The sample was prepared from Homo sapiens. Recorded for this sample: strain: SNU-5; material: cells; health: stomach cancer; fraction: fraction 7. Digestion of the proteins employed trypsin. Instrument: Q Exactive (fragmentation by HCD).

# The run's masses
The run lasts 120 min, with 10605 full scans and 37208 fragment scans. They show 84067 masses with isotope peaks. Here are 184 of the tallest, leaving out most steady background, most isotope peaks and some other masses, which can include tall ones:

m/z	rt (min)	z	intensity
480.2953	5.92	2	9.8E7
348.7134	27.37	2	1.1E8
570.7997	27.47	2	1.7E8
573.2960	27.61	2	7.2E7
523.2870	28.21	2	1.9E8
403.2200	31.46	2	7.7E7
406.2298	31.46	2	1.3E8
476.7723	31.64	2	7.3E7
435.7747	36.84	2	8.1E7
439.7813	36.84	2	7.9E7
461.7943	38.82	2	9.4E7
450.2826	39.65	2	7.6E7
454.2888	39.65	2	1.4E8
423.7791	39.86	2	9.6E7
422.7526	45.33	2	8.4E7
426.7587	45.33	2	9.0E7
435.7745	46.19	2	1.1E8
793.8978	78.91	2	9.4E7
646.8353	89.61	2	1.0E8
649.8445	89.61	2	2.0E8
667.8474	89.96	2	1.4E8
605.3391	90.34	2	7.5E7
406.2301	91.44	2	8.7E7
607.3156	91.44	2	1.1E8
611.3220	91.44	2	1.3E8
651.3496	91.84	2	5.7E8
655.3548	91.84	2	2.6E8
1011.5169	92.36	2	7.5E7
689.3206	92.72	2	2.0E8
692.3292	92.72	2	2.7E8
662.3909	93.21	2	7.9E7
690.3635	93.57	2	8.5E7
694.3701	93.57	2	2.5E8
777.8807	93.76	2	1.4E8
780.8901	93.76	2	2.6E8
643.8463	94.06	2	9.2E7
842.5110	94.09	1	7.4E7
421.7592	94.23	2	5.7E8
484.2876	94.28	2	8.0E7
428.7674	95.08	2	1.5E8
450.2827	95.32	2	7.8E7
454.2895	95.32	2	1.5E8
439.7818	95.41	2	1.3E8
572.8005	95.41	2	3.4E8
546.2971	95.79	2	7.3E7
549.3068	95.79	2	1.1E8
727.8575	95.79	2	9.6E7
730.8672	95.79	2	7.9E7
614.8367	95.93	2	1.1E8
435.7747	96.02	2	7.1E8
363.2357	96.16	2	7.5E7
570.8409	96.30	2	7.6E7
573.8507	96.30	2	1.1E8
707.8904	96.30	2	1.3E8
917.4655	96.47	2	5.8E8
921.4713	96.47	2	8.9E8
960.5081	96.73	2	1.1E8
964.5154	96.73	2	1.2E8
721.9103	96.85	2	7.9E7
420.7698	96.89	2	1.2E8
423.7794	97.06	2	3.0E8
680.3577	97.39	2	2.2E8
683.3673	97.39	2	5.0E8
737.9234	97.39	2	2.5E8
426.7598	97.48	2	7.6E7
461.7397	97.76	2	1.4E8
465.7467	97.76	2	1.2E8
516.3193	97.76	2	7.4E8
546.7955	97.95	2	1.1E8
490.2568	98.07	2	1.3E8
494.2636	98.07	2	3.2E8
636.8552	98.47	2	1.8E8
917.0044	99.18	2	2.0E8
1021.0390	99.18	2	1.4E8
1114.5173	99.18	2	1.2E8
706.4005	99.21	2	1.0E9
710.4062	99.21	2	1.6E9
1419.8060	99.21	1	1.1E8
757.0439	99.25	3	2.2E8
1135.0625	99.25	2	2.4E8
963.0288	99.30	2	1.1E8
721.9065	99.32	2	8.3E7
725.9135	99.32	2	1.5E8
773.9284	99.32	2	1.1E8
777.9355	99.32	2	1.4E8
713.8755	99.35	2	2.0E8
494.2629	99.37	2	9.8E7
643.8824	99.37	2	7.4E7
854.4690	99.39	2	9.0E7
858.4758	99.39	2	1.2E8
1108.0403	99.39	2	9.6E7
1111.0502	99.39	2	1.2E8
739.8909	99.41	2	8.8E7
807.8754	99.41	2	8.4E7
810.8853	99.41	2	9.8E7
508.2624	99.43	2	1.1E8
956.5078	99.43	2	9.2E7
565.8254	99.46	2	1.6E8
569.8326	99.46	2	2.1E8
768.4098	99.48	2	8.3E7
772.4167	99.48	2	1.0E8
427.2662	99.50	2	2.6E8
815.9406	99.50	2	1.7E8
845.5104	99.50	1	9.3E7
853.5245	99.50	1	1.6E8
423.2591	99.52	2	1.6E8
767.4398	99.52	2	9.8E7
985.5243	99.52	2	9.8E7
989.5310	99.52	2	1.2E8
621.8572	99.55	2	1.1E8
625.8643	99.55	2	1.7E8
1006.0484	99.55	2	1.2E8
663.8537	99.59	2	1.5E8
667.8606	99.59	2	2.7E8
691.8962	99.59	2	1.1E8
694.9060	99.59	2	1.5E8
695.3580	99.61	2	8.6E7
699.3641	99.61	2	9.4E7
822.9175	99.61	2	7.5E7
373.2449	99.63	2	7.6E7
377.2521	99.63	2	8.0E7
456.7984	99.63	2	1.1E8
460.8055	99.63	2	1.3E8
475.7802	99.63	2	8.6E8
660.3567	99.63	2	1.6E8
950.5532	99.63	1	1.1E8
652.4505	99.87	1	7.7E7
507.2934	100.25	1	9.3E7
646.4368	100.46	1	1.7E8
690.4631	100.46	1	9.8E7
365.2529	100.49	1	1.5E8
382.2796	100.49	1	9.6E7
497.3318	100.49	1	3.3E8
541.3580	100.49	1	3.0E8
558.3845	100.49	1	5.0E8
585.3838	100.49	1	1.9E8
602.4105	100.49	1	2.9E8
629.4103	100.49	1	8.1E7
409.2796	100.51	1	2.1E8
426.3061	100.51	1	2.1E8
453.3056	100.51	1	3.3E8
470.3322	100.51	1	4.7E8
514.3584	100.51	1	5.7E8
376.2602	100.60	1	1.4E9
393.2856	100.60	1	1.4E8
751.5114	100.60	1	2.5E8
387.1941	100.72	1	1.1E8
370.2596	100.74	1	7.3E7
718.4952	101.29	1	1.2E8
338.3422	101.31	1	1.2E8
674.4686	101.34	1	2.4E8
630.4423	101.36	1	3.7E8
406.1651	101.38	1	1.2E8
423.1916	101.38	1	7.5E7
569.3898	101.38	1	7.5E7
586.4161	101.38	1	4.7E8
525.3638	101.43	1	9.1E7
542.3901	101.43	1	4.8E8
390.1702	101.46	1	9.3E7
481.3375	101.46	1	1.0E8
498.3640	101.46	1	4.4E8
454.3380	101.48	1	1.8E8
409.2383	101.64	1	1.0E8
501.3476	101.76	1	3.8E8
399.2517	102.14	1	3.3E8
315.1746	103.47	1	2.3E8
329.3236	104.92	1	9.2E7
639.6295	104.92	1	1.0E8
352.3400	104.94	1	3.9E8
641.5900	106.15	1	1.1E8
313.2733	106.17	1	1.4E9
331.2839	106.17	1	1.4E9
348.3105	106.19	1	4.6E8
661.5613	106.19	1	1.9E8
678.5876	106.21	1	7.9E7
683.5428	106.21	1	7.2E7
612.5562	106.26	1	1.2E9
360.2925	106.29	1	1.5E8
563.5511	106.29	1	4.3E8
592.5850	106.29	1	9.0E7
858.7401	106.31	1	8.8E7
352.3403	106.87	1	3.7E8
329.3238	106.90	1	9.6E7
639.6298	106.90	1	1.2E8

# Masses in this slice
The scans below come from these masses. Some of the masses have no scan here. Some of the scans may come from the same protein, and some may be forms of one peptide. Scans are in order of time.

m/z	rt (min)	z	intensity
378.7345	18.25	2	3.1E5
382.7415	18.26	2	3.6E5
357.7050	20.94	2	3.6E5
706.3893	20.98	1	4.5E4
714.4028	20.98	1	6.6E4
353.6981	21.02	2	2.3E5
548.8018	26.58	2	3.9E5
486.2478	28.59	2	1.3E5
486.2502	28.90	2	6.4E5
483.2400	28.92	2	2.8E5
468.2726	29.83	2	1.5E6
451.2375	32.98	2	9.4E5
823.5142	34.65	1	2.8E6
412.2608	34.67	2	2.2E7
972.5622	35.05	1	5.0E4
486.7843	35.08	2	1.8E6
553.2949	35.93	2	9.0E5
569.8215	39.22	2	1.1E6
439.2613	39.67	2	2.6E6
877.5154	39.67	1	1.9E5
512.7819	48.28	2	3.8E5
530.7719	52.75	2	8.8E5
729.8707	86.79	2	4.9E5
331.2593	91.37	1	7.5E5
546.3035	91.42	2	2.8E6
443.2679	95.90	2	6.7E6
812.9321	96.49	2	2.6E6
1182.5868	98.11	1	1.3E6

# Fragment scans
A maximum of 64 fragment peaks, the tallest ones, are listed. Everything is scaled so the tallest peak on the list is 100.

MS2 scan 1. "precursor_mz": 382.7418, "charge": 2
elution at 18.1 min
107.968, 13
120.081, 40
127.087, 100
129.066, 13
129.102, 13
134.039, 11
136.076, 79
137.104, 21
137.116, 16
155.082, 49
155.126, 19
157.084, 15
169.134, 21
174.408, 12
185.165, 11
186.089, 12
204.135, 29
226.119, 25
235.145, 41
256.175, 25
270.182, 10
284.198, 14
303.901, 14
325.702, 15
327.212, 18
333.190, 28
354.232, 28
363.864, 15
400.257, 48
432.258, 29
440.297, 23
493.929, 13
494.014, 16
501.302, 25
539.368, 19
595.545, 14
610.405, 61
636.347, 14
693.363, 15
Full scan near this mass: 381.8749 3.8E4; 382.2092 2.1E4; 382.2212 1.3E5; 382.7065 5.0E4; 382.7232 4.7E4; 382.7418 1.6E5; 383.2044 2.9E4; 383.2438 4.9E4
Sequence: GPAVLATK(+8)
Estimated confidence: firm
Alternative assignments: nothing close
Source protein: Unconventional myosin-VI (MYO6, Q9UM54)
Assigned peaks:
107.968, 13 <?>
120.081, 40 <?>
127.087, 100 <a2>
129.066, 13 <?>
129.102, 13 <?>
134.039, 11 <?>
136.076, 79 <?>
137.104, 21 <?>
137.116, 16 <y1-H2O>
155.082, 49 <b2>
155.126, 19 <y1>
157.084, 15 <?>
169.134, 21 <?>
174.408, 12 <?>
185.165, 11 <?>
186.089, 12 <?>
204.135, 29 <?>
226.119, 25 <b3>
235.145, 41 <?>
256.175, 25 <y2>
270.182, 10 <?>
284.198, 14 <int. AVL>
303.901, 14 <?>
325.702, 15 <?>
327.212, 18 <y3>
333.190, 28 <?>
354.232, 28 <y7++>
363.864, 15 <?>
400.257, 48 <?>
432.258, 29 <?>
440.297, 23 <y4>
493.929, 13 <?>
494.014, 16 <?>
501.302, 25 <?>
539.368, 19 <y5>
595.545, 14 <?>
610.405, 61 <y6>
636.347, 14 <?>
693.363, 15 <?>

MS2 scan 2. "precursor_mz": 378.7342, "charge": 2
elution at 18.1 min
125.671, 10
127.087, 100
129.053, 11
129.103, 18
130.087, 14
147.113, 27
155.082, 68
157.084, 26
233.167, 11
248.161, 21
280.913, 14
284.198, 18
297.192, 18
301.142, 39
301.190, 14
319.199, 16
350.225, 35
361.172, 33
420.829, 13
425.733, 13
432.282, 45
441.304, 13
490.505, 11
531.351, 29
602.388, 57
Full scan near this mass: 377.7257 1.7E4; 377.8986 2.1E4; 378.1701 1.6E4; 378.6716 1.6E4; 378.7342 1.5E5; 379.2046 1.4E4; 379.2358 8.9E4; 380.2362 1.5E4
Compared with scan 1, this peptide measures about 8.02 Da lighter. Recurring here: scan 1's b2. Shifted by that mass: that scan's y1 to 147.113, y2 to 248.161, y3 to 319.199, y4 to 432.282, y5 to 531.351.
Sequence: GPAVLATK
Estimated confidence: firm
Alternative assignments: nothing close
Source protein: Unconventional myosin-VI (MYO6, Q9UM54)
Assigned peaks:
125.671, 10 <?>
127.087, 100 <a2>
129.053, 11 <?>
129.103, 18 <y1-H2O>
130.087, 14 <y1-NH3>
147.113, 27 <y1>
155.082, 68 <b2>
157.084, 26 <?>
233.167, 11 <?>
248.161, 21 <y2>
280.913, 14 <?>
284.198, 18 <int. AVL>
297.192, 18 <?>
301.142, 39 <?>
301.190, 14 <y3-H2O>
319.199, 16 <y3>
350.225, 35 <y7++>
361.172, 33 <?>
420.829, 13 <?>
425.733, 13 <?>
432.282, 45 <y4>
441.304, 13 <?>
490.505, 11 <?>
531.351, 29 <y5>
602.388, 57 <y6>

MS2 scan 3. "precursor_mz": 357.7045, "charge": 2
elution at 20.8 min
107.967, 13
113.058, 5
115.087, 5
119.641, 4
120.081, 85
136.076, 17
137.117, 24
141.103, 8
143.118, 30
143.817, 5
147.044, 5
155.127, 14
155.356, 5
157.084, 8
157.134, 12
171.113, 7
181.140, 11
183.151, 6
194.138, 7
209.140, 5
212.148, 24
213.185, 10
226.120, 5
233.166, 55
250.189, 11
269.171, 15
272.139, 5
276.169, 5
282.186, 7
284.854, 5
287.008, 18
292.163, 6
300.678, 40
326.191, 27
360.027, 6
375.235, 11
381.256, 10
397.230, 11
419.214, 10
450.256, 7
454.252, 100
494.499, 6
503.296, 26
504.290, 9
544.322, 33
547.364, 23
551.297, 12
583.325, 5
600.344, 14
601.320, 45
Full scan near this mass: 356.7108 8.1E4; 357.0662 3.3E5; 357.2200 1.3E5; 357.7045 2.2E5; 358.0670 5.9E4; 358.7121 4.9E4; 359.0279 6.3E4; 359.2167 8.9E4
Sequence: LFGAGGGK(+8)
Estimated confidence: firm
Alternative assignments: nothing close
Source protein: Charged multivesicular body protein 4b (CHMP4B, Q9H444)
Assigned peaks:
107.967, 13 <?>
113.058, 5 <?>
115.087, 5 <?>
119.641, 4 <?>
120.081, 85 <imm F>
136.076, 17 <?>
137.117, 24 <y1-H2O>
141.103, 8 <?>
143.118, 30 <?>
143.817, 5 <?>
147.044, 5 <?>
155.127, 14 <y1>
155.356, 5 <?>
157.084, 8 <?>
157.134, 12 <?>
171.113, 7 <?>
181.140, 11 <?>
183.151, 6 <?>
194.138, 7 <y2-H2O>
209.140, 5 <?>
212.148, 24 <y2>
213.185, 10 <?>
226.120, 5 <?>
233.166, 55 <a2>
250.189, 11 <?>
269.171, 15 <y3>
272.139, 5 <?>
276.169, 5 <?>
282.186, 7 <?>
284.854, 5 <?>
287.008, 18 <?>
292.163, 6 <?>
300.678, 40 <?>
326.191, 27 <y4>
360.027, 6 <?>
375.235, 11 <?>
381.256, 10 <?>
397.230, 11 <y5>
419.214, 10 <?>
450.256, 7 <?>
454.252, 100 <y6>
494.499, 6 <?>
503.296, 26 <?>
504.290, 9 <?>
544.322, 33 <?>
547.364, 23 <?>
551.297, 12 <?>
583.325, 5 <?>
600.344, 14 <?>
601.320, 45 <y7>

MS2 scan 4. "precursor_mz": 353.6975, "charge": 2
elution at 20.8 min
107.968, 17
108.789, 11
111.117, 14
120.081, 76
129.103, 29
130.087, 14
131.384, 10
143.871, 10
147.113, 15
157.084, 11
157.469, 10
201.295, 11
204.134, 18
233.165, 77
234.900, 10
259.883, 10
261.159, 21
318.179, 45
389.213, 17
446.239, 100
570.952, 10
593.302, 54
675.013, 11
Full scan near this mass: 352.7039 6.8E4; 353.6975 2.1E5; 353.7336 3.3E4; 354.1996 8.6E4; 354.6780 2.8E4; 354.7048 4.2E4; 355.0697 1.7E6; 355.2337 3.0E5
Relative to scan 3, the neutral mass is about 8.01 Da lighter. Moved by the same mass: scan 3's y1 to 147.113, y2 to 204.134, y7 to 593.302.
Sequence: LFGAGGGK
Estimated confidence: firm
Alternative assignments: nothing close
Source protein: Charged multivesicular body protein 4b (CHMP4B, Q9H444)
Assigned peaks:
107.968, 17 <?>
108.789, 11 <?>
111.117, 14 <?>
120.081, 76 <imm F>
129.103, 29 <y1-H2O>
130.087, 14 <y1-NH3>
131.384, 10 <?>
143.871, 10 <?>
147.113, 15 <y1>
157.084, 11 <?>
157.469, 10 <?>
201.295, 11 <?>
204.134, 18 <y2>
233.165, 77 <a2>
234.900, 10 <?>
259.883, 10 <?>
261.159, 21 <b2>
318.179, 45 <b3>
389.213, 17 <b4>
446.239, 100 <b5>
570.952, 10 <?>
593.302, 54 <y7>
675.013, 11 <?>

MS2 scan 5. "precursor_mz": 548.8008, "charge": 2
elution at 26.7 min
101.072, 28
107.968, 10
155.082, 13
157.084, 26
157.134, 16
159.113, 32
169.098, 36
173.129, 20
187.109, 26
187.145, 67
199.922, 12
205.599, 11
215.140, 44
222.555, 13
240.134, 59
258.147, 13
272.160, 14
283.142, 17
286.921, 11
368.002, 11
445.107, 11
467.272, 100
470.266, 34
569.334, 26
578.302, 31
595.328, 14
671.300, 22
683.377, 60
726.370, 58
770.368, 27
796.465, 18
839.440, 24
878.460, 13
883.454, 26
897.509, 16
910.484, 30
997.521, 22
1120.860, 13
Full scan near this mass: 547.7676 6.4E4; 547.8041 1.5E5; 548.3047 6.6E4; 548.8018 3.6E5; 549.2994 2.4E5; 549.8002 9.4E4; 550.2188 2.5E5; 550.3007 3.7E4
Sequence: VSALMQPSQK(+8)
Estimated confidence: firm
Alternative assignments: nothing close
Source protein: Tensin-3 (TNS3, Q68CZ2)
Assigned peaks:
101.072, 28 <imm Q>
107.968, 10 <?>
155.082, 13 <?>
157.084, 26 <?>
157.134, 16 <?>
159.113, 32 <a2>
169.098, 36 <b2-H2O>
173.129, 20 <?>
187.109, 26 <b2>
187.145, 67 <?>
199.922, 12 <?>
205.599, 11 <?>
215.140, 44 <?>
222.555, 13 <?>
240.134, 59 <b3-H2O>
258.147, 13 <b3>
272.160, 14 <int. SAL>
283.142, 17 <?>
286.921, 11 <?>
368.002, 11 <?>
445.107, 11 <?>
467.272, 100 <y4>
470.266, 34 <?>
569.334, 26 <?>
578.302, 31 <y5-NH3>
595.328, 14 <y5>
671.300, 22 <?>
683.377, 60 <?>
726.370, 58 <y6>
770.368, 27 <?>
796.465, 18 <?>
839.440, 24 <y7>
878.460, 13 <?>
883.454, 26 <?>
897.509, 16 <?>
910.484, 30 <y8>
997.521, 22 <y9>
1120.860, 13 <?>

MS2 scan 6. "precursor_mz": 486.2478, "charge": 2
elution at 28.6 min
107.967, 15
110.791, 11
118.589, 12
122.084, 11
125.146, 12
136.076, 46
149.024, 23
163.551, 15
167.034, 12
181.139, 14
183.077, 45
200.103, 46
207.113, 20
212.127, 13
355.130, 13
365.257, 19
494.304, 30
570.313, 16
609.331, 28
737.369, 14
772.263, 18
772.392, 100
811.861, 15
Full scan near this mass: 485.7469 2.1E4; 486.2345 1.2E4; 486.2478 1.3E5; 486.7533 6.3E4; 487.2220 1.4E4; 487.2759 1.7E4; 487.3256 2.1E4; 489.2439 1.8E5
Sequence: AQYDELAR(+6)
Estimated confidence: firm
Alternative assignments: nothing close
Source protein: Keratin, type I cytoskeletal 18 (KRT18, P05783) (or a close relative)
Assigned peaks:
107.967, 15 <?>
110.791, 11 <?>
118.589, 12 <?>
122.084, 11 <?>
125.146, 12 <?>
136.076, 46 <imm Y>
149.024, 23 <?>
163.551, 15 <?>
167.034, 12 <?>
181.139, 14 <y1>
183.077, 45 <b2-NH3>
200.103, 46 <b2>
207.113, 20 <?>
212.127, 13 <?>
355.130, 13 <?>
365.257, 19 <y3>
494.304, 30 <y4>
570.313, 16 <?>
609.331, 28 <y5>
737.369, 14 <?>
772.263, 18 <?>
772.392, 100 <y6>
811.861, 15 <?>

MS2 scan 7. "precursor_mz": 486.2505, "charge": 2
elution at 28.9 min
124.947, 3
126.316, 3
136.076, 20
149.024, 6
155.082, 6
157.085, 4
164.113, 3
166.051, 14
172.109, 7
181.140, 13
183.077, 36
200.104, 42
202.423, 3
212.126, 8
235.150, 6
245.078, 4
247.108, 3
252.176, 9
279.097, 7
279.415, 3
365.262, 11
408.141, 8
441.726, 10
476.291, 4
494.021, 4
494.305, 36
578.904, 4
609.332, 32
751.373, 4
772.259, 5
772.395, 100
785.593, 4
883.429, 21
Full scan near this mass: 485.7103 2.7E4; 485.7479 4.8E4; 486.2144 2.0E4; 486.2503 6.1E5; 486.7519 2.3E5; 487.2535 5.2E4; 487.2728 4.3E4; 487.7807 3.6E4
Same precursor as scan 6 and at about the same time. Shared peaks include that scan's b2, y1, y3, y4, y5 and y6.
Sequence: AQYDELAR(+6)
Estimated confidence: firm
Alternative assignments: nothing close
Source protein: Keratin, type I cytoskeletal 18 (KRT18, P05783) (or a close relative)
Assigned peaks:
124.947, 3 <?>
126.316, 3 <?>
136.076, 20 <imm Y>
149.024, 6 <?>
155.082, 6 <?>
157.085, 4 <?>
164.113, 3 <y1-NH3>
166.051, 14 <?>
172.109, 7 <a2>
181.140, 13 <y1>
183.077, 36 <b2-NH3>
200.104, 42 <b2>
202.423, 3 <?>
212.126, 8 <?>
235.150, 6 <y2-NH3>
245.078, 4 <int. DE>
247.108, 3 <?>
252.176, 9 <y2>
279.097, 7 <int. YD>
279.415, 3 <?>
365.262, 11 <y3>
408.141, 8 <int. YDE>
441.726, 10 <y7-H2O++>
476.291, 4 <y4-H2O>
494.021, 4 <?>
494.305, 36 <y4>
578.904, 4 <?>
609.332, 32 <y5>
751.373, 4 <?>
772.259, 5 <?>
772.395, 100 <y6>
785.593, 4 <?>
883.429, 21 <y7-NH3>

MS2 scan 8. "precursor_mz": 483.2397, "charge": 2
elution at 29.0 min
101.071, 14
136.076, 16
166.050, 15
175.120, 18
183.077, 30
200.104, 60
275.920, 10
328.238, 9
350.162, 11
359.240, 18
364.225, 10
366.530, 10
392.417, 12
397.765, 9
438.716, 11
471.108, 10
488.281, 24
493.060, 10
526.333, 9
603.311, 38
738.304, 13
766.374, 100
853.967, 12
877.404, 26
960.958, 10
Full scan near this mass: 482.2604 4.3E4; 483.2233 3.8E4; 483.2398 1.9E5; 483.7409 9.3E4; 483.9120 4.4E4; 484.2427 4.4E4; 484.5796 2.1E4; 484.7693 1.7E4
Compared with scan 6, this peptide measures about 6.02 Da lighter. Shared peaks include that scan's b2. Shifted by that mass: that scan's y1 to 175.120, y3 to 359.240, y4 to 488.281, y5 to 603.311, y6 to 766.374.
Sequence: AQYDELAR
Estimated confidence: firm
Alternative assignments: nothing close
Source protein: Keratin, type I cytoskeletal 18 (KRT18, P05783) (or a close relative)
Assigned peaks:
101.071, 14 <imm Q>
136.076, 16 <imm Y>
166.050, 15 <?>
175.120, 18 <y1>
183.077, 30 <b2-NH3>
200.104, 60 <b2>
275.920, 10 <?>
328.238, 9 <?>
350.162, 11 <?>
359.240, 18 <y3>
364.225, 10 <?>
366.530, 10 <?>
392.417, 12 <?>
397.765, 9 <?>
438.716, 11 <y7-H2O++>
471.108, 10 <?>
488.281, 24 <y4>
493.060, 10 <?>
526.333, 9 <?>
603.311, 38 <y5>
738.304, 13 <?>
766.374, 100 <y6>
853.967, 12 <?>
877.404, 26 <y7-NH3>
960.958, 10 <?>

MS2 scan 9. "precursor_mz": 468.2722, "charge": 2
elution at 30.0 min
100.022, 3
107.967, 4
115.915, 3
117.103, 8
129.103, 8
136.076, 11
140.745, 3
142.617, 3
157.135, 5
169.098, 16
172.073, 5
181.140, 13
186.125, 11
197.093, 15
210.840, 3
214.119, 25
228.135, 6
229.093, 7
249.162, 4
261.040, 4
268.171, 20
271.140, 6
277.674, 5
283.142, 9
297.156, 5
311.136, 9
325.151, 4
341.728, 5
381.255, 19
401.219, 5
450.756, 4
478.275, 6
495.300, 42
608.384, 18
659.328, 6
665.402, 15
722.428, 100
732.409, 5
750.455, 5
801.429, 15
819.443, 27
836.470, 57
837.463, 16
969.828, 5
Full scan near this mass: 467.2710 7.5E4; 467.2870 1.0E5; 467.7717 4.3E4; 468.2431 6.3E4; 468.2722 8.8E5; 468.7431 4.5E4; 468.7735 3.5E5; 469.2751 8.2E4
Sequence: VNGGLNLSR(+6)
Estimated confidence: firm
Alternative assignments: nothing close
Source protein: Protein phosphatase 1G (PPM1G, O15355)
Assigned peaks:
100.022, 3 <?>
107.967, 4 <?>
115.915, 3 <?>
117.103, 8 <?>
129.103, 8 <?>
136.076, 11 <?>
140.745, 3 <?>
142.617, 3 <?>
157.135, 5 <?>
169.098, 16 <?>
172.073, 5 <int. NG>
181.140, 13 <y1>
186.125, 11 <a2>
197.093, 15 <b2-NH3>
210.840, 3 <?>
214.119, 25 <b2>
228.135, 6 <int. LN>
229.093, 7 <int. NGG>
249.162, 4 <?>
261.040, 4 <?>
268.171, 20 <y2>
271.140, 6 <b3>
277.674, 5 <?>
283.142, 9 <?>
297.156, 5 <?>
311.136, 9 <b4-NH3>
325.151, 4 <?>
341.728, 5 <?>
381.255, 19 <y3>
401.219, 5 <?>
450.756, 4 <?>
478.275, 6 <y4-NH3>
495.300, 42 <y4>
608.384, 18 <y5>
659.328, 6 <?>
665.402, 15 <y6>
722.428, 100 <y7>
732.409, 5 <?>
750.455, 5 <?>
801.429, 15 <?>
819.443, 27 <y8-NH3>
836.470, 57 <y8>
837.463, 16 <?>
969.828, 5 <?>

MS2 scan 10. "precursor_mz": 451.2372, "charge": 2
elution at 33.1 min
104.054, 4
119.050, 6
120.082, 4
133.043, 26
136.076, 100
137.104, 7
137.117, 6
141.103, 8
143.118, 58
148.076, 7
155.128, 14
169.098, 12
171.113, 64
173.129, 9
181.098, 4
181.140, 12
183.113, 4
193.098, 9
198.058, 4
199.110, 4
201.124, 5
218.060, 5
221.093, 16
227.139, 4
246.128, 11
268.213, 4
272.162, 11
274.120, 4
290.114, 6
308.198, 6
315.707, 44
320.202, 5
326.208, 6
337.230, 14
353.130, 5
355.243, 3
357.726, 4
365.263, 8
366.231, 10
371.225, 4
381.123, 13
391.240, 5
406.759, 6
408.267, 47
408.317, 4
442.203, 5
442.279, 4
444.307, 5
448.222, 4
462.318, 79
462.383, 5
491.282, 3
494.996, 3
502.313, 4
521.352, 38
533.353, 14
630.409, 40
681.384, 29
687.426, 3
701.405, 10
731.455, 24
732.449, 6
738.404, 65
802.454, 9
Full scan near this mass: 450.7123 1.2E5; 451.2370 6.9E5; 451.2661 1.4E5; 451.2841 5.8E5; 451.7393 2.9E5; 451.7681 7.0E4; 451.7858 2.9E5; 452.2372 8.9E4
Sequence: YGC(cam)LAGVR(+6)
Estimated confidence: firm
Alternative assignments: nothing close
Source protein: Protein RCC2 (RCC2, Q9P258)
Assigned peaks:
104.054, 4 <?>
119.050, 6 <?>
120.082, 4 <?>
133.043, 26 <imm C(cam)>
136.076, 100 <imm Y>
137.104, 7 <?>
137.117, 6 <?>
141.103, 8 <?>
143.118, 58 <?>
148.076, 7 <?>
155.128, 14 <?>
169.098, 12 <?>
171.113, 64 <?>
173.129, 9 <?>
181.098, 4 <?>
181.140, 12 <y1>
183.113, 4 <?>
193.098, 9 <a2>
198.058, 4 <?>
199.110, 4 <?>
201.124, 5 <?>
218.060, 5 <?>
221.093, 16 <b2>
227.139, 4 <?>
246.128, 11 <?>
268.213, 4 <?>
272.162, 11 <?>
274.120, 4 <?>
290.114, 6 <?>
308.198, 6 <?>
315.707, 44 <?>
320.202, 5 <y3-NH3>
326.208, 6 <?>
337.230, 14 <y3>
353.130, 5 <a3>
355.243, 3 <?>
357.726, 4 <?>
365.263, 8 <?>
366.231, 10 <?>
371.225, 4 <?>
381.123, 13 <b3>
391.240, 5 <y4-NH3>
406.759, 6 <?>
408.267, 47 <y4>
408.317, 4 <?>
442.203, 5 <?>
442.279, 4 <?>
444.307, 5 <?>
448.222, 4 <?>
462.318, 79 <?>
462.383, 5 <?>
491.282, 3 <?>
494.996, 3 <?>
502.313, 4 <?>
521.352, 38 <y5>
533.353, 14 <?>
630.409, 40 <?>
681.384, 29 <y6>
687.426, 3 <?>
701.405, 10 <?>
731.455, 24 <?>
732.449, 6 <?>
738.404, 65 <y7>
802.454, 9 <?>

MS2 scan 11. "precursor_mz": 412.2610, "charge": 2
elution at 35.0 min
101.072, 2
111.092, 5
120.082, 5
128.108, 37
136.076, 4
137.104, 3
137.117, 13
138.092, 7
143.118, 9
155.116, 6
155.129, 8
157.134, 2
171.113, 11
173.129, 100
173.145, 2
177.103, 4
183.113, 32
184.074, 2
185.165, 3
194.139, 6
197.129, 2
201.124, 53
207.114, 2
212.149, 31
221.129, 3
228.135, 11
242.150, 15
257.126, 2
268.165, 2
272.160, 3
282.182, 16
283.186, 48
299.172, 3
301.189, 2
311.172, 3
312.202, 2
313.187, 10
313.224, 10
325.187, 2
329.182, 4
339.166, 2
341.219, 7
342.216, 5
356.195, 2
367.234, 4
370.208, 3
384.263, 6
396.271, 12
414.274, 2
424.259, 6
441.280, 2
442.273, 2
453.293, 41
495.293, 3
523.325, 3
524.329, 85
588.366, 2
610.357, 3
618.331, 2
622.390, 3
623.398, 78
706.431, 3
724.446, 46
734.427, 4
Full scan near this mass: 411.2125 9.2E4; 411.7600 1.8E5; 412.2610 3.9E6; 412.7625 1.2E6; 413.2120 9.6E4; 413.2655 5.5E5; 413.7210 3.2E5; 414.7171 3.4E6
Sequence: VTVAGLAGK(+8)
Estimated confidence: firm
Alternative assignments: nothing close
Source protein: Parkinson disease protein 7 (PARK7, Q99497)
Assigned peaks:
101.072, 2 <?>
111.092, 5 <?>
120.082, 5 <?>
128.108, 37 <?>
136.076, 4 <?>
137.104, 3 <?>
137.117, 13 <y1-H2O>
138.092, 7 <?>
143.118, 9 <int. VA-CO>
155.116, 6 <?>
155.129, 8 <y1>
157.134, 2 <?>
171.113, 11 <int. VA>
173.129, 100 <a2>
173.145, 2 <?>
177.103, 4 <?>
183.113, 32 <b2-H2O>
184.074, 2 <?>
185.165, 3 <?>
194.139, 6 <y2-H2O>
197.129, 2 <?>
201.124, 53 <b2>
207.114, 2 <?>
212.149, 31 <y2>
221.129, 3 <?>
228.135, 11 <int. VAG>
242.150, 15 <int. AGL>
257.126, 2 <?>
268.165, 2 <?>
272.160, 3 <int. TVA>
282.182, 16 <b3-H2O>
283.186, 48 <y3>
299.172, 3 <int. GLAG>
301.189, 2 <?>
311.172, 3 <?>
312.202, 2 <y7++>
313.187, 10 <int. AGLA>
313.224, 10 <?>
325.187, 2 <?>
329.182, 4 <int. TVAG>
339.166, 2 <?>
341.219, 7 <int. VAGL>
342.216, 5 <?>
356.195, 2 <?>
367.234, 4 <?>
370.208, 3 <?>
384.263, 6 <?>
396.271, 12 <y4>
414.274, 2 <?>
424.259, 6 <?>
441.280, 2 <?>
442.273, 2 <?>
453.293, 41 <y5>
495.293, 3 <?>
523.325, 3 <b6-H2O>
524.329, 85 <y6>
588.366, 2 <?>
610.357, 3 <?>
618.331, 2 <?>
622.390, 3 <?>
623.398, 78 <y7>
706.431, 3 <y8-H2O>
724.446, 46 <y8>
734.427, 4 <?>

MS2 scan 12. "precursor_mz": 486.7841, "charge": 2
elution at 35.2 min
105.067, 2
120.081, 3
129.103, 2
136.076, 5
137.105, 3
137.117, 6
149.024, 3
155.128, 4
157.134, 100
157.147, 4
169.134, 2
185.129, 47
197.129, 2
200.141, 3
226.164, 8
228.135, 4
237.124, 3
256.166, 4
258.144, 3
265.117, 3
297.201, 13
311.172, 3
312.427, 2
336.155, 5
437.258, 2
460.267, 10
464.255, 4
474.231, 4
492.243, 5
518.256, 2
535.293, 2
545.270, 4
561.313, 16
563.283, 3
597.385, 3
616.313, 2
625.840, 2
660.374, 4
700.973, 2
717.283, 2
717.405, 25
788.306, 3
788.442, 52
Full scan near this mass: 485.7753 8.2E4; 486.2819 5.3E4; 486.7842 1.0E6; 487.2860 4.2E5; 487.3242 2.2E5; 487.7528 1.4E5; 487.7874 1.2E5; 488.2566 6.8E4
Sequence: ALAGVTYAAK(+8)
Estimated confidence: firm
Alternative assignments: nothing close
Source protein: BAR/IMD domain-containing adapter protein 2 (BAIAP2, Q9UQB8)
Assigned peaks:
105.067, 2 <?>
120.081, 3 <?>
129.103, 2 <?>
136.076, 5 <imm Y>
137.105, 3 <?>
137.117, 6 <y1-H2O>
149.024, 3 <?>
155.128, 4 <y1>
157.134, 100 <a2>
157.147, 4 <?>
169.134, 2 <?>
185.129, 47 <b2>
197.129, 2 <?>
200.141, 3 <?>
226.164, 8 <y2>
228.135, 4 <int. AGV>
237.124, 3 <int. TY-CO>
256.166, 4 <b3>
258.144, 3 <int. GVT>
265.117, 3 <int. TY>
297.201, 13 <y3>
311.172, 3 <?>
312.427, 2 <?>
336.155, 5 <int. TYA>
437.258, 2 <?>
460.267, 10 <y4>
464.255, 4 <?>
474.231, 4 <?>
492.243, 5 <?>
518.256, 2 <?>
535.293, 2 <?>
545.270, 4 <?>
561.313, 16 <y5>
563.283, 3 <?>
597.385, 3 <?>
616.313, 2 <?>
625.840, 2 <?>
660.374, 4 <?>
700.973, 2 <?>
717.283, 2 <?>
717.405, 25 <y7>
788.306, 3 <?>
788.442, 52 <y8>

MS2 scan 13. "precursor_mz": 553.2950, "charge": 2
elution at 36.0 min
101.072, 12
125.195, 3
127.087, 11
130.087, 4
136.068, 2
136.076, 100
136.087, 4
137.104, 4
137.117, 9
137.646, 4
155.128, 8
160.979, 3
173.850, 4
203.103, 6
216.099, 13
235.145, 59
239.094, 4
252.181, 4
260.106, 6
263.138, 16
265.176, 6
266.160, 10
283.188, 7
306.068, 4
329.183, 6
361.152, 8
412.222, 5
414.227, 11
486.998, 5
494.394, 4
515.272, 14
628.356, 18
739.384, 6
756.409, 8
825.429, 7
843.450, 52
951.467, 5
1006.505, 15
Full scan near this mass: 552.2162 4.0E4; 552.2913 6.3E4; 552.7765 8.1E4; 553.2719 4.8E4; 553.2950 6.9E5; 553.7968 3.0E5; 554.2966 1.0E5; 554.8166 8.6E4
Sequence: VYSQLTMQK(+8)
Estimated confidence: firm
Alternative assignments: nothing close
Source protein: Epidermal growth factor receptor kinase substrate 8-like protein 2 (EPS8L2, Q9H6S3)
Assigned peaks:
101.072, 12 <imm Q>
125.195, 3 <?>
127.087, 11 <?>
130.087, 4 <?>
136.068, 2 <?>
136.076, 100 <imm Y>
136.087, 4 <?>
137.104, 4 <?>
137.117, 9 <y1-H2O>
137.646, 4 <?>
155.128, 8 <y1>
160.979, 3 <?>
173.850, 4 <?>
203.103, 6 <?>
216.099, 13 <int. SQ>
235.145, 59 <a2>
239.094, 4 <?>
252.181, 4 <?>
260.106, 6 <int. MQ>
263.138, 16 <b2>
265.176, 6 <y2-H2O>
266.160, 10 <y2-NH3>
283.188, 7 <y2>
306.068, 4 <?>
329.183, 6 <int. SQL>
361.152, 8 <int. TMQ>
412.222, 5 <?>
414.227, 11 <y3>
486.998, 5 <?>
494.394, 4 <?>
515.272, 14 <y4>
628.356, 18 <y5>
739.384, 6 <y6-NH3>
756.409, 8 <y6>
825.429, 7 <y7-H2O>
843.450, 52 <y7>
951.467, 5 <b8>
1006.505, 15 <y8>

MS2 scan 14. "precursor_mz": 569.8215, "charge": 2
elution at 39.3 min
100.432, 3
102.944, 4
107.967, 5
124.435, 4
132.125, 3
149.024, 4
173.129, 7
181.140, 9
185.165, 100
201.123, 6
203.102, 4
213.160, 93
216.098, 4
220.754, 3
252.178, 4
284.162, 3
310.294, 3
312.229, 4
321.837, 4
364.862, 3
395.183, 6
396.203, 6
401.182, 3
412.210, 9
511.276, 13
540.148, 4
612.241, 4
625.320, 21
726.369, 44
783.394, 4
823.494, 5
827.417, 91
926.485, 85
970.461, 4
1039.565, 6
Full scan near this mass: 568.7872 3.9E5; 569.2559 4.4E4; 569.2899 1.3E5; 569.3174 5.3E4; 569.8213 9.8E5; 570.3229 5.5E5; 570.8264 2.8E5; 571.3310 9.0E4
Sequence: VLVTTNVC(cam)AR(+6)
Estimated confidence: firm
Alternative assignments: nothing close
Source protein: ATP-dependent RNA helicase DDX19A (DDX19A, Q9NUU7) (or a close relative)
Assigned peaks:
100.432, 3 <?>
102.944, 4 <?>
107.967, 5 <?>
124.435, 4 <?>
132.125, 3 <?>
149.024, 4 <?>
173.129, 7 <int. VT-CO>
181.140, 9 <y1>
185.165, 100 <a2>
201.123, 6 <int. VT>
203.102, 4 <int. TT>
213.160, 93 <b2>
216.098, 4 <int. TN>
220.754, 3 <?>
252.178, 4 <y2>
284.162, 3 <?>
310.294, 3 <?>
312.229, 4 <b3>
321.837, 4 <?>
364.862, 3 <?>
395.183, 6 <y3-NH3>
396.203, 6 <?>
401.182, 3 <?>
412.210, 9 <y3>
511.276, 13 <y4>
540.148, 4 <?>
612.241, 4 <?>
625.320, 21 <y5>
726.369, 44 <y6>
783.394, 4 <?>
823.494, 5 <?>
827.417, 91 <y7>
926.485, 85 <y8>
970.461, 4 <?>
1039.565, 6 <y9>

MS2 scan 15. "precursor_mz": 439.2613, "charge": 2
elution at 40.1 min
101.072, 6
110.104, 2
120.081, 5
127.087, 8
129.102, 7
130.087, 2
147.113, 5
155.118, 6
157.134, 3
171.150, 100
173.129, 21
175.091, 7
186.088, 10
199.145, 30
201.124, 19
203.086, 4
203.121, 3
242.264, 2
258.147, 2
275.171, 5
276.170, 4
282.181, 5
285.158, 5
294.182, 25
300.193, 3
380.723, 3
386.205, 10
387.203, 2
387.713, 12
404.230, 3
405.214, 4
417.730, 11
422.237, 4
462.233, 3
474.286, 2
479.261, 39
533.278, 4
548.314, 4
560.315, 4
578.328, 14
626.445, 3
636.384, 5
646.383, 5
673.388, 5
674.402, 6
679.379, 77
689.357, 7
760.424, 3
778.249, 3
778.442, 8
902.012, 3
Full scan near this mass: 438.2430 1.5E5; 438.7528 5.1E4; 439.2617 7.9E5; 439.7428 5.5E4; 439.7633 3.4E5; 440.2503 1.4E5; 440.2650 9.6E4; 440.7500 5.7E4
Sequence: VVTVGQFK
Estimated confidence: firm
Alternative assignments: nothing close
Source protein: Vacuolar protein sorting-associated protein 29 (VPS29, Q9UBQ0)
Assigned peaks:
101.072, 6 <imm Q>
110.104, 2 <?>
120.081, 5 <imm F>
127.087, 8 <?>
129.102, 7 <y1-H2O>
130.087, 2 <y1-NH3>
147.113, 5 <y1>
155.118, 6 <?>
157.134, 3 <?>
171.150, 100 <a2>
173.129, 21 <int. VT-CO>
175.091, 7 <?>
186.088, 10 <int. GQ>
199.145, 30 <b2>
201.124, 19 <int. VT>
203.086, 4 <?>
203.121, 3 <?>
242.264, 2 <?>
258.147, 2 <int. TVG>
275.171, 5 <?>
276.170, 4 <y2-H2O>
282.181, 5 <b3-H2O>
285.158, 5 <int. VGQ>
294.182, 25 <y2>
300.193, 3 <b3>
380.723, 3 <y7-H2O++>
386.205, 10 <int. TVGQ>
387.203, 2 <?>
387.713, 12 <?>
404.230, 3 <y3-H2O>
405.214, 4 <y3-NH3>
417.730, 11 <?>
422.237, 4 <y3>
462.233, 3 <y4-NH3>
474.286, 2 <?>
479.261, 39 <y4>
533.278, 4 <?>
548.314, 4 <?>
560.315, 4 <?>
578.328, 14 <y5>
626.445, 3 <?>
636.384, 5 <?>
646.383, 5 <?>
673.388, 5 <?>
674.402, 6 <?>
679.379, 77 <y6>
689.357, 7 <?>
760.424, 3 <?>
778.249, 3 <?>
778.442, 8 <y7>
902.012, 3 <?>

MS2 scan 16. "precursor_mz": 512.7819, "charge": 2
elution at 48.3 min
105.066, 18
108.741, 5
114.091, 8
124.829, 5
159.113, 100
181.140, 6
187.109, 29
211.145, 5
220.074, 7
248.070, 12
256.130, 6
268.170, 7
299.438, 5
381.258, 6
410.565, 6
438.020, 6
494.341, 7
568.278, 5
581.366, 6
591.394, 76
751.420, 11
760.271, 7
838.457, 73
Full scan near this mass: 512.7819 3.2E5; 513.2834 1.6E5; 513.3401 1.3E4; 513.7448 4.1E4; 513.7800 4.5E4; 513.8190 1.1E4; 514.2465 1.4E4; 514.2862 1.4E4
Sequence: SVSC(cam)PLLSR(+6)
Estimated confidence: firm
Alternative assignments: nothing close
Source protein: Epidermal growth factor receptor kinase substrate 8-like protein 2 (EPS8L2, Q9H6S3)
Assigned peaks:
105.066, 18 <?>
108.741, 5 <?>
114.091, 8 <?>
124.829, 5 <?>
159.113, 100 <a2>
181.140, 6 <y1>
187.109, 29 <b2>
211.145, 5 <int. PL>
220.074, 7 <int. SC(cam)-CO>
248.070, 12 <int. SC(cam)>
256.130, 6 <b3-H2O>
268.170, 7 <y2>
299.438, 5 <?>
381.258, 6 <y3>
410.565, 6 <?>
438.020, 6 <?>
494.341, 7 <y4>
568.278, 5 <?>
581.366, 6 <?>
591.394, 76 <y5>
751.420, 11 <y6>
760.271, 7 <?>
838.457, 73 <y7>

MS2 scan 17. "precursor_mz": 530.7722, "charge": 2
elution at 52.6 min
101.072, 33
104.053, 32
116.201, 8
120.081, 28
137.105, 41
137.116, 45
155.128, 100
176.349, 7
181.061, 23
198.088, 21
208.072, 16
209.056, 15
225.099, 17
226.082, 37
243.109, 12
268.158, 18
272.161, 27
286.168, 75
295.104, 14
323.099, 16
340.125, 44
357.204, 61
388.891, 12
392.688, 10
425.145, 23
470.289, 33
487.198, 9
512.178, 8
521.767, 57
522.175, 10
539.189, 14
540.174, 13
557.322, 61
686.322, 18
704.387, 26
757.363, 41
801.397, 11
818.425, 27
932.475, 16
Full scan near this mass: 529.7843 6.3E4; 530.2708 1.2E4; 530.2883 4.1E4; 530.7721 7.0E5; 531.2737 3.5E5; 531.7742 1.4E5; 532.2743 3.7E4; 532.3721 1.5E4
Sequence: QNNFSLAMK(+8)
Estimated confidence: firm
Alternative assignments: nothing close
Source protein: DNA-dependent protein kinase catalytic subunit (PRKDC, P78527)
Assigned peaks:
101.072, 33 <a1>
104.053, 32 <imm M>
116.201, 8 <?>
120.081, 28 <imm F>
137.105, 41 <?>
137.116, 45 <y1-H2O>
155.128, 100 <y1>
176.349, 7 <?>
181.061, 23 <?>
198.088, 21 <?>
208.072, 16 <?>
209.056, 15 <?>
225.099, 17 <b2-H2O>
226.082, 37 <b2-NH3>
243.109, 12 <b2>
268.158, 18 <y2-H2O>
272.161, 27 <int. SLA>
286.168, 75 <y2>
295.104, 14 <?>
323.099, 16 <?>
340.125, 44 <b3-NH3>
357.204, 61 <y3>
388.891, 12 <?>
392.688, 10 <?>
425.145, 23 <?>
470.289, 33 <y4>
487.198, 9 <b4-NH3>
512.178, 8 <?>
521.767, 57 <parent-H2O++>
522.175, 10 <?>
539.189, 14 <?>
540.174, 13 <?>
557.322, 61 <y5>
686.322, 18 <b6-H2O>
704.387, 26 <y6>
757.363, 41 <b7-H2O>
801.397, 11 <y7-NH3>
818.425, 27 <y7>
932.475, 16 <y8>

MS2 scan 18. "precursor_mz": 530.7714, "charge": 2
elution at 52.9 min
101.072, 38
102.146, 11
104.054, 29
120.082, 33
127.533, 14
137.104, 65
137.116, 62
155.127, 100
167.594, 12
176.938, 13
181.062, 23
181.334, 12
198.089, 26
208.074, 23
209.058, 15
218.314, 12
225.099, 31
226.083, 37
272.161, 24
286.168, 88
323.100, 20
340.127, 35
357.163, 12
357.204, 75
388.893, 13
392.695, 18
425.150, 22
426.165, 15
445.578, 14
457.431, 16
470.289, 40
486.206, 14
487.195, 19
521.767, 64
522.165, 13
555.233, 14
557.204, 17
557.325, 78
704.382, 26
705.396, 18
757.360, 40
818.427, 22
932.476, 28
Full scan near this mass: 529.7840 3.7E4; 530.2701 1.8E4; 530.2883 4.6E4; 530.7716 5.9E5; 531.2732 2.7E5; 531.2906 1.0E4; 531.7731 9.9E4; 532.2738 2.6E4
Same precursor as scan 17 and at about the same time. The peaks in common include scan 17's y1, y2, y3, y4, y5, y6, y7 and y8.
Sequence: QNNFSLAMK(+8)
Estimated confidence: firm
Alternative assignments: nothing close
Source protein: DNA-dependent protein kinase catalytic subunit (PRKDC, P78527)
Assigned peaks:
101.072, 38 <a1>
102.146, 11 <?>
104.054, 29 <imm M>
120.082, 33 <imm F>
127.533, 14 <?>
137.104, 65 <?>
137.116, 62 <y1-H2O>
155.127, 100 <y1>
167.594, 12 <?>
176.938, 13 <?>
181.062, 23 <?>
181.334, 12 <?>
198.089, 26 <?>
208.074, 23 <?>
209.058, 15 <?>
218.314, 12 <?>
225.099, 31 <b2-H2O>
226.083, 37 <b2-NH3>
272.161, 24 <int. SLA>
286.168, 88 <y2>
323.100, 20 <?>
340.127, 35 <b3-NH3>
357.163, 12 <?>
357.204, 75 <y3>
388.893, 13 <?>
392.695, 18 <?>
425.150, 22 <?>
426.165, 15 <?>
445.578, 14 <?>
457.431, 16 <?>
470.289, 40 <y4>
486.206, 14 <b4-H2O>
487.195, 19 <b4-NH3>
521.767, 64 <parent-H2O++>
522.165, 13 <?>
555.233, 14 <?>
557.204, 17 <?>
557.325, 78 <y5>
704.382, 26 <y6>
705.396, 18 <?>
757.360, 40 <b7-H2O>
818.427, 22 <y7>
932.476, 28 <y8>

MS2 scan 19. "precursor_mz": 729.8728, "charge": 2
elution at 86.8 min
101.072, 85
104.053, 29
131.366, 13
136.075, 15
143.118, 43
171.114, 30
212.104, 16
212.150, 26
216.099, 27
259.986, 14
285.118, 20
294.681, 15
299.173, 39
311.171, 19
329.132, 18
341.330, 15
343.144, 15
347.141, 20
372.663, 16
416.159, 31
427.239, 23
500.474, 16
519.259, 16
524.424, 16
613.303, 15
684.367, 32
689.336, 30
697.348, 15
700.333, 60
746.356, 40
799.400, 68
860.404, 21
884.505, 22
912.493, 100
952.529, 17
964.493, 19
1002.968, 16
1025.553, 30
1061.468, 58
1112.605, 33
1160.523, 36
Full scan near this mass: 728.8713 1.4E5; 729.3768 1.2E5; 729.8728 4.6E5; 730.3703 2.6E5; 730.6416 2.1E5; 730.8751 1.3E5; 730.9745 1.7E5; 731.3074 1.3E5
Sequence: MSQSIIVSGESGAGK(+8)
Estimated confidence: firm
Alternative assignments: nothing close
Source protein: Unconventional myosin-VI (MYO6, Q9UM54)
Assigned peaks:
101.072, 85 <imm Q>
104.053, 29 <imm M>
131.366, 13 <?>
136.075, 15 <?>
143.118, 43 <?>
171.114, 30 <?>
212.104, 16 <?>
212.150, 26 <y2>
216.099, 27 <int. SGA>
259.986, 14 <?>
285.118, 20 <?>
294.681, 15 <?>
299.173, 39 <?>
311.171, 19 <?>
329.132, 18 <b3-H2O>
341.330, 15 <?>
343.144, 15 <?>
347.141, 20 <b3>
372.663, 16 <?>
416.159, 31 <b4-H2O>
427.239, 23 <y5>
500.474, 16 <?>
519.259, 16 <?>
524.424, 16 <?>
613.303, 15 <y7>
684.367, 32 <?>
689.336, 30 <?>
697.348, 15 <?>
700.333, 60 <y8>
746.356, 40 <?>
799.400, 68 <y9>
860.404, 21 <?>
884.505, 22 <?>
912.493, 100 <y10>
952.529, 17 <?>
964.493, 19 <?>
1002.968, 16 <?>
1025.553, 30 <y11>
1061.468, 58 <?>
1112.605, 33 <y12>
1160.523, 36 <?>

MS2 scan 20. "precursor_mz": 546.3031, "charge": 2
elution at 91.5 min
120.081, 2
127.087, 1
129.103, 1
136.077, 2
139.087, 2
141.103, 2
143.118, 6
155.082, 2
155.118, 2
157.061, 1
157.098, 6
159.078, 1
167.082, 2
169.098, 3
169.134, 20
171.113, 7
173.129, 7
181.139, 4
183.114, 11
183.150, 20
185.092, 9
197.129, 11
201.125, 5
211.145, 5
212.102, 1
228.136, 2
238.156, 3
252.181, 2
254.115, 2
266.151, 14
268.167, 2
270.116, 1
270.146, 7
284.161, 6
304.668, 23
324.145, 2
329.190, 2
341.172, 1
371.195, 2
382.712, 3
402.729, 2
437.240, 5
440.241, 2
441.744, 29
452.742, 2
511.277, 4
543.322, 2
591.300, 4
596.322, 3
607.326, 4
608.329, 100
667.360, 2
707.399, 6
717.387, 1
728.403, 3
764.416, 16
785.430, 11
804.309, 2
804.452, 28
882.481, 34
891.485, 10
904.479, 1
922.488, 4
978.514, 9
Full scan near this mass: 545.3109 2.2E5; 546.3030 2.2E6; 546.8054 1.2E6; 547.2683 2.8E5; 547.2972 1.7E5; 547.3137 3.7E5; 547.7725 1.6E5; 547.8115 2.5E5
Sequence: LSSPVPAVC(cam)R(+6)
Estimated confidence: firm
Alternative assignments: nothing close
Source protein: Ribonuclease H2 subunit A (RNASEH2A, O75792)
Assigned peaks:
120.081, 2 <?>
127.087, 1 <?>
129.103, 1 <?>
136.077, 2 <?>
139.087, 2 <?>
141.103, 2 <int. PA-CO>
143.118, 6 <int. AV-CO>
155.082, 2 <?>
155.118, 2 <?>
157.061, 1 <?>
157.098, 6 <int. SP-CO>
159.078, 1 <?>
167.082, 2 <int. SP-H2O>
169.098, 3 <int. PA>
169.134, 20 <int. PV-CO>
171.113, 7 <int. AV>
173.129, 7 <a2>
181.139, 4 <y1>
183.114, 11 <b2-H2O>
183.150, 20 <?>
185.092, 9 <int. SP>
197.129, 11 <int. PV>
201.125, 5 <b2>
211.145, 5 <?>
212.102, 1 <?>
228.136, 2 <?>
238.156, 3 <?>
252.181, 2 <?>
254.115, 2 <?>
266.151, 14 <int. SPV-H2O>
268.167, 2 <int. VPA>
270.116, 1 <?>
270.146, 7 <b3-H2O>
284.161, 6 <int. SPV>
304.668, 23 <y5++>
324.145, 2 <y2-NH3>
329.190, 2 <?>
341.172, 1 <y2>
371.195, 2 <int. SSPV>
382.712, 3 <?>
402.729, 2 <y7++>
437.240, 5 <y8-H2O++>
440.241, 2 <y3>
441.744, 29 <?>
452.742, 2 <?>
511.277, 4 <y4>
543.322, 2 <?>
591.300, 4 <y5-NH3>
596.322, 3 <?>
607.326, 4 <?>
608.329, 100 <y5>
667.360, 2 <?>
707.399, 6 <y6>
717.387, 1 <?>
728.403, 3 <?>
764.416, 16 <?>
785.430, 11 <?>
804.309, 2 <?>
804.452, 28 <y7>
882.481, 34 <?>
891.485, 10 <y8>
904.479, 1 <?>
922.488, 4 <?>
978.514, 9 <y9>

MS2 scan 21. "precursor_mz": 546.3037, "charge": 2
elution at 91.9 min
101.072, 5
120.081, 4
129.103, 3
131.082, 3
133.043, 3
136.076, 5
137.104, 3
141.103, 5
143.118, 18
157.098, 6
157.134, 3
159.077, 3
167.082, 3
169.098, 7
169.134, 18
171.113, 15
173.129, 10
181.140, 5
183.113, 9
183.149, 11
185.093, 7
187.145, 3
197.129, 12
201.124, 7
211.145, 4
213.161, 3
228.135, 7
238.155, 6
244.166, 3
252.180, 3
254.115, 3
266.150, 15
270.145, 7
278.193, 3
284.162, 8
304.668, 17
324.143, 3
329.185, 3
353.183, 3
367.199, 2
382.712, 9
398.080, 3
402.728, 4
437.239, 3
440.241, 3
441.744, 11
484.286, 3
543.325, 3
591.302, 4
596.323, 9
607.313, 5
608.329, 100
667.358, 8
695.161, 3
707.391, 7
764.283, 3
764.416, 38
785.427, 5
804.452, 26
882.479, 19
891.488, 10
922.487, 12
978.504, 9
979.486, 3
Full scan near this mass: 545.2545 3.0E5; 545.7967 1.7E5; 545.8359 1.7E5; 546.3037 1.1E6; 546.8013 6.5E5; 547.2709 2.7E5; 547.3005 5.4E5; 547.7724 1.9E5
The same precursor as scan 20 and at about the same time. The peaks in common include scan 20's y3, y5, y5++, y6, y7, y7++, y8 and y9.
Sequence: LSSPVPAVC(cam)R(+6)
Estimated confidence: firm
Alternative assignments: nothing close
Source protein: Ribonuclease H2 subunit A (RNASEH2A, O75792)
Assigned peaks:
101.072, 5 <?>
120.081, 4 <?>
129.103, 3 <?>
131.082, 3 <?>
133.043, 3 <imm C(cam)>
136.076, 5 <?>
137.104, 3 <?>
141.103, 5 <int. PA-CO>
143.118, 18 <int. AV-CO>
157.098, 6 <int. SP-CO>
157.134, 3 <?>
159.077, 3 <?>
167.082, 3 <int. SP-H2O>
169.098, 7 <int. PA>
169.134, 18 <int. PV-CO>
171.113, 15 <int. AV>
173.129, 10 <a2>
181.140, 5 <y1>
183.113, 9 <b2-H2O>
183.149, 11 <?>
185.093, 7 <int. SP>
187.145, 3 <?>
197.129, 12 <int. PV>
201.124, 7 <b2>
211.145, 4 <?>
213.161, 3 <?>
228.135, 7 <?>
238.155, 6 <?>
244.166, 3 <?>
252.180, 3 <?>
254.115, 3 <?>
266.150, 15 <int. SPV-H2O>
270.145, 7 <b3-H2O>
278.193, 3 <?>
284.162, 8 <int. SPV>
304.668, 17 <y5++>
324.143, 3 <y2-NH3>
329.185, 3 <?>
353.183, 3 <?>
367.199, 2 <b4-H2O>
382.712, 9 <?>
398.080, 3 <?>
402.728, 4 <y7++>
437.239, 3 <y8-H2O++>
440.241, 3 <y3>
441.744, 11 <?>
484.286, 3 <b5>
543.325, 3 <?>
591.302, 4 <y5-NH3>
596.323, 9 <?>
607.313, 5 <?>
608.329, 100 <y5>
667.358, 8 <?>
695.161, 3 <?>
707.391, 7 <y6>
764.283, 3 <?>
764.416, 38 <?>
785.427, 5 <?>
804.452, 26 <y7>
882.479, 19 <?>
891.488, 10 <y8>
922.487, 12 <?>
978.504, 9 <y9>
979.486, 3 <?>

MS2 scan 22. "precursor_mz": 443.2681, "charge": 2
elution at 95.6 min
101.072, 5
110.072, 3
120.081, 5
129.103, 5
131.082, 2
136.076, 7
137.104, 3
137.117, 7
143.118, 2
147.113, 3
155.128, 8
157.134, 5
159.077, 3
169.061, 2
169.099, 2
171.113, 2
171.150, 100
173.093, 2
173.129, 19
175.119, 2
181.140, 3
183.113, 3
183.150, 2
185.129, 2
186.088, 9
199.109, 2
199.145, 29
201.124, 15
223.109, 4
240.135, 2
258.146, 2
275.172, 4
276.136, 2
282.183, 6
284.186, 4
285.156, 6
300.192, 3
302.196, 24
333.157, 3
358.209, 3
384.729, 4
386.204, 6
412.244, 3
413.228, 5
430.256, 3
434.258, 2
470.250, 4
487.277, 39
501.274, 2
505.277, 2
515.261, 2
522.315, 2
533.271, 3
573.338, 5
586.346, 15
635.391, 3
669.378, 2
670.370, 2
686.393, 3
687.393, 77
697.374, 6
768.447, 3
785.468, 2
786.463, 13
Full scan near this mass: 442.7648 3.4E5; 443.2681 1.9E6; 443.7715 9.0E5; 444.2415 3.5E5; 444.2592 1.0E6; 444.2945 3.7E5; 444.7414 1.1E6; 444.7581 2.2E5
Relative to scan 15, this peptide measures about 8.01 Da heavier. Recurring here: scan 15's b2 and b3. Shifted by that mass: that scan's y1 to 155.128, y2 to 302.196, y3 to 430.256, y4 to 487.277, y5 to 586.346.
Sequence: VVTVGQFK(+8)
Estimated confidence: firm
Alternative assignments: nothing close
Source protein: Vacuolar protein sorting-associated protein 29 (VPS29, Q9UBQ0)
Assigned peaks:
101.072, 5 <imm Q>
110.072, 3 <?>
120.081, 5 <imm F>
129.103, 5 <?>
131.082, 2 <?>
136.076, 7 <?>
137.104, 3 <?>
137.117, 7 <y1-H2O>
143.118, 2 <?>
147.113, 3 <?>
155.128, 8 <y1>
157.134, 5 <?>
159.077, 3 <?>
169.061, 2 <?>
169.099, 2 <?>
171.113, 2 <?>
171.150, 100 <a2>
173.093, 2 <?>
173.129, 19 <int. VT-CO>
175.119, 2 <?>
181.140, 3 <?>
183.113, 3 <int. VT-H2O>
183.150, 2 <?>
185.129, 2 <?>
186.088, 9 <int. GQ>
199.109, 2 <?>
199.145, 29 <b2>
201.124, 15 <int. VT>
223.109, 4 <?>
240.135, 2 <int. TVG-H2O>
258.146, 2 <int. TVG>
275.172, 4 <?>
276.136, 2 <int. QF>
282.183, 6 <b3-H2O>
284.186, 4 <y2-H2O>
285.156, 6 <int. VGQ>
300.192, 3 <b3>
302.196, 24 <y2>
333.157, 3 <int. GQF>
358.209, 3 <?>
384.729, 4 <y7-H2O++>
386.204, 6 <int. TVGQ>
412.244, 3 <y3-H2O>
413.228, 5 <y3-NH3>
430.256, 3 <y3>
434.258, 2 <?>
470.250, 4 <y4-NH3>
487.277, 39 <y4>
501.274, 2 <?>
505.277, 2 <?>
515.261, 2 <?>
522.315, 2 <?>
533.271, 3 <?>
573.338, 5 <?>
586.346, 15 <y5>
635.391, 3 <?>
669.378, 2 <y6-H2O>
670.370, 2 <y6-NH3>
686.393, 3 <?>
687.393, 77 <y6>
697.374, 6 <?>
768.447, 3 <y7-H2O>
785.468, 2 <?>
786.463, 13 <y7>

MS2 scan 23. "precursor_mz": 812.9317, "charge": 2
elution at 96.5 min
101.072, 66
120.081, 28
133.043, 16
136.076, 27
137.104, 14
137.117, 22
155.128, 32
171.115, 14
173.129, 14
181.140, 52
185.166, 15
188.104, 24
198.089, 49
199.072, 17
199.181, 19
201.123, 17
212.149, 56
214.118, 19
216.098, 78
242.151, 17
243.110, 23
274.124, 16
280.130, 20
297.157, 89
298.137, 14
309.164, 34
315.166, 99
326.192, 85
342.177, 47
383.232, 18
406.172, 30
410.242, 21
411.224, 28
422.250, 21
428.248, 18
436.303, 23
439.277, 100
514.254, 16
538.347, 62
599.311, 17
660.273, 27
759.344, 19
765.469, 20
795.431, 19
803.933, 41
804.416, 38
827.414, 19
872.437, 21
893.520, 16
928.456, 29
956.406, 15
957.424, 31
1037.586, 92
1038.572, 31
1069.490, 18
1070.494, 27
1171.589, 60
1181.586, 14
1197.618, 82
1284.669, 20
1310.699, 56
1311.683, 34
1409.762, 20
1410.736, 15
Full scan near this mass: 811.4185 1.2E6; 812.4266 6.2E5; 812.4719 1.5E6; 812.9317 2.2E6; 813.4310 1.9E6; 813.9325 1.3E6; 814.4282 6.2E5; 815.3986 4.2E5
Sequence: QSVLC(cam)GSQNIVLNGK(+8)
Estimated confidence: firm
Alternative assignments: nothing close
Source protein: Dynactin subunit 5 (DCTN5, Q9BTE1)
Assigned peaks:
101.072, 66 <a1>
120.081, 28 <?>
133.043, 16 <imm C(cam)>
136.076, 27 <?>
137.104, 14 <?>
137.117, 22 <y1-H2O>
155.128, 32 <y1>
171.115, 14 <?>
173.129, 14 <?>
181.140, 52 <?>
185.166, 15 <?>
188.104, 24 <a2>
198.089, 49 <b2-H2O>
199.072, 17 <b2-NH3>
199.181, 19 <?>
201.123, 17 <?>
212.149, 56 <y2>
214.118, 19 <?>
216.098, 78 <b2>
242.151, 17 <?>
243.110, 23 <int. QN>
274.124, 16 <int. LC(cam)>
280.130, 20 <?>
297.157, 89 <b3-H2O>
298.137, 14 <b3-NH3>
309.164, 34 <y3-NH3>
315.166, 99 <b3>
326.192, 85 <y3>
342.177, 47 <?>
383.232, 18 <?>
406.172, 30 <?>
410.242, 21 <b4-H2O>
411.224, 28 <b4-NH3>
422.250, 21 <y4-NH3>
428.248, 18 <b4>
436.303, 23 <?>
439.277, 100 <y4>
514.254, 16 <?>
538.347, 62 <y5>
599.311, 17 <y11++>
660.273, 27 <?>
759.344, 19 <?>
765.469, 20 <y7>
795.431, 19 <?>
803.933, 41 <parent-H2O++>
804.416, 38 <parent-NH3++>
827.414, 19 <?>
872.437, 21 <?>
893.520, 16 <y8>
928.456, 29 <?>
956.406, 15 <?>
957.424, 31 <?>
1037.586, 92 <y10>
1038.572, 31 <?>
1069.490, 18 <?>
1070.494, 27 <b10-NH3>
1171.589, 60 <?>
1181.586, 14 <?>
1197.618, 82 <y11>
1284.669, 20 <?>
1310.699, 56 <y12>
1311.683, 34 <?>
1409.762, 20 <y13>
1410.736, 15 <?>

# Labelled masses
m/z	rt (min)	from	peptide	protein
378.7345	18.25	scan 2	GPAVLATK	MYO6
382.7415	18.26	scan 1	GPAVLATK(+8)	MYO6
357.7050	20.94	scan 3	LFGAGGGK(+8)	CHMP4B
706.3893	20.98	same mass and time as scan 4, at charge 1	LFGAGGGK	CHMP4B
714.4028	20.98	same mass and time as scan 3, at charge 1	LFGAGGGK(+8)	CHMP4B
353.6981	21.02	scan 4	LFGAGGGK	CHMP4B
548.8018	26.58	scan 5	VSALMQPSQK(+8)	TNS3
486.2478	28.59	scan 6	AQYDELAR(+6)	KRT18 (or a close relative)
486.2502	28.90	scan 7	AQYDELAR(+6)	KRT18 (or a close relative)
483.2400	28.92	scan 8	AQYDELAR	KRT18 (or a close relative)
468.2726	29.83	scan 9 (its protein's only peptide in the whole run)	VNGGLNLSR(+6)	PPM1G (rests on one peptide)
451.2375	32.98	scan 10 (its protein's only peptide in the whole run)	YGC(cam)LAGVR(+6)	RCC2 (rests on one peptide)
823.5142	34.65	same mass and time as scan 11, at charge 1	VTVAGLAGK(+8)	PARK7
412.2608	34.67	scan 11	VTVAGLAGK(+8)	PARK7
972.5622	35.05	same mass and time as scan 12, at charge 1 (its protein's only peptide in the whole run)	ALAGVTYAAK(+8)	BAIAP2 (rests on one peptide)
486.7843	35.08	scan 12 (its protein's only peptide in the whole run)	ALAGVTYAAK(+8)	BAIAP2 (rests on one peptide)
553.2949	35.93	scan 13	VYSQLTMQK(+8)	EPS8L2
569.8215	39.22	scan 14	VLVTTNVC(cam)AR(+6)	DDX19A (or a close relative)
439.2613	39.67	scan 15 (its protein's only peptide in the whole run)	VVTVGQFK	VPS29 (rests on one peptide)
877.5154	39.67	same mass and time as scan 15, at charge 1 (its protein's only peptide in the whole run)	VVTVGQFK	VPS29 (rests on one peptide)
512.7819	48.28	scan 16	SVSC(cam)PLLSR(+6)	EPS8L2
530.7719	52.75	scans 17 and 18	QNNFSLAMK(+8)	PRKDC
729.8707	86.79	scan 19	MSQSIIVSGESGAGK(+8)	MYO6
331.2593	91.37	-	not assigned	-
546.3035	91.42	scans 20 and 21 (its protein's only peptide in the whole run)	LSSPVPAVC(cam)R(+6)	RNASEH2A (rests on one peptide)
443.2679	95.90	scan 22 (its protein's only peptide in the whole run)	VVTVGQFK(+8)	VPS29 (rests on one peptide)
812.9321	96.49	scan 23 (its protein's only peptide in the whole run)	QSVLC(cam)GSQNIVLNGK(+8)	DCTN5 (rests on one peptide)
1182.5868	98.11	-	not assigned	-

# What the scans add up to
- Scans 1, 2 and 19: 2 peptides of Unconventional myosin-VI (MYO6, Q9UM54). These scans cover residues 143-157 and 1069-1076 of its 1294 residues.
- Scans 13 and 16: 2 peptides of Epidermal growth factor receptor kinase substrate 8-like protein 2 (EPS8L2, Q9H6S3). These scans cover residues 366-374 and 677-685 of its 715 residues.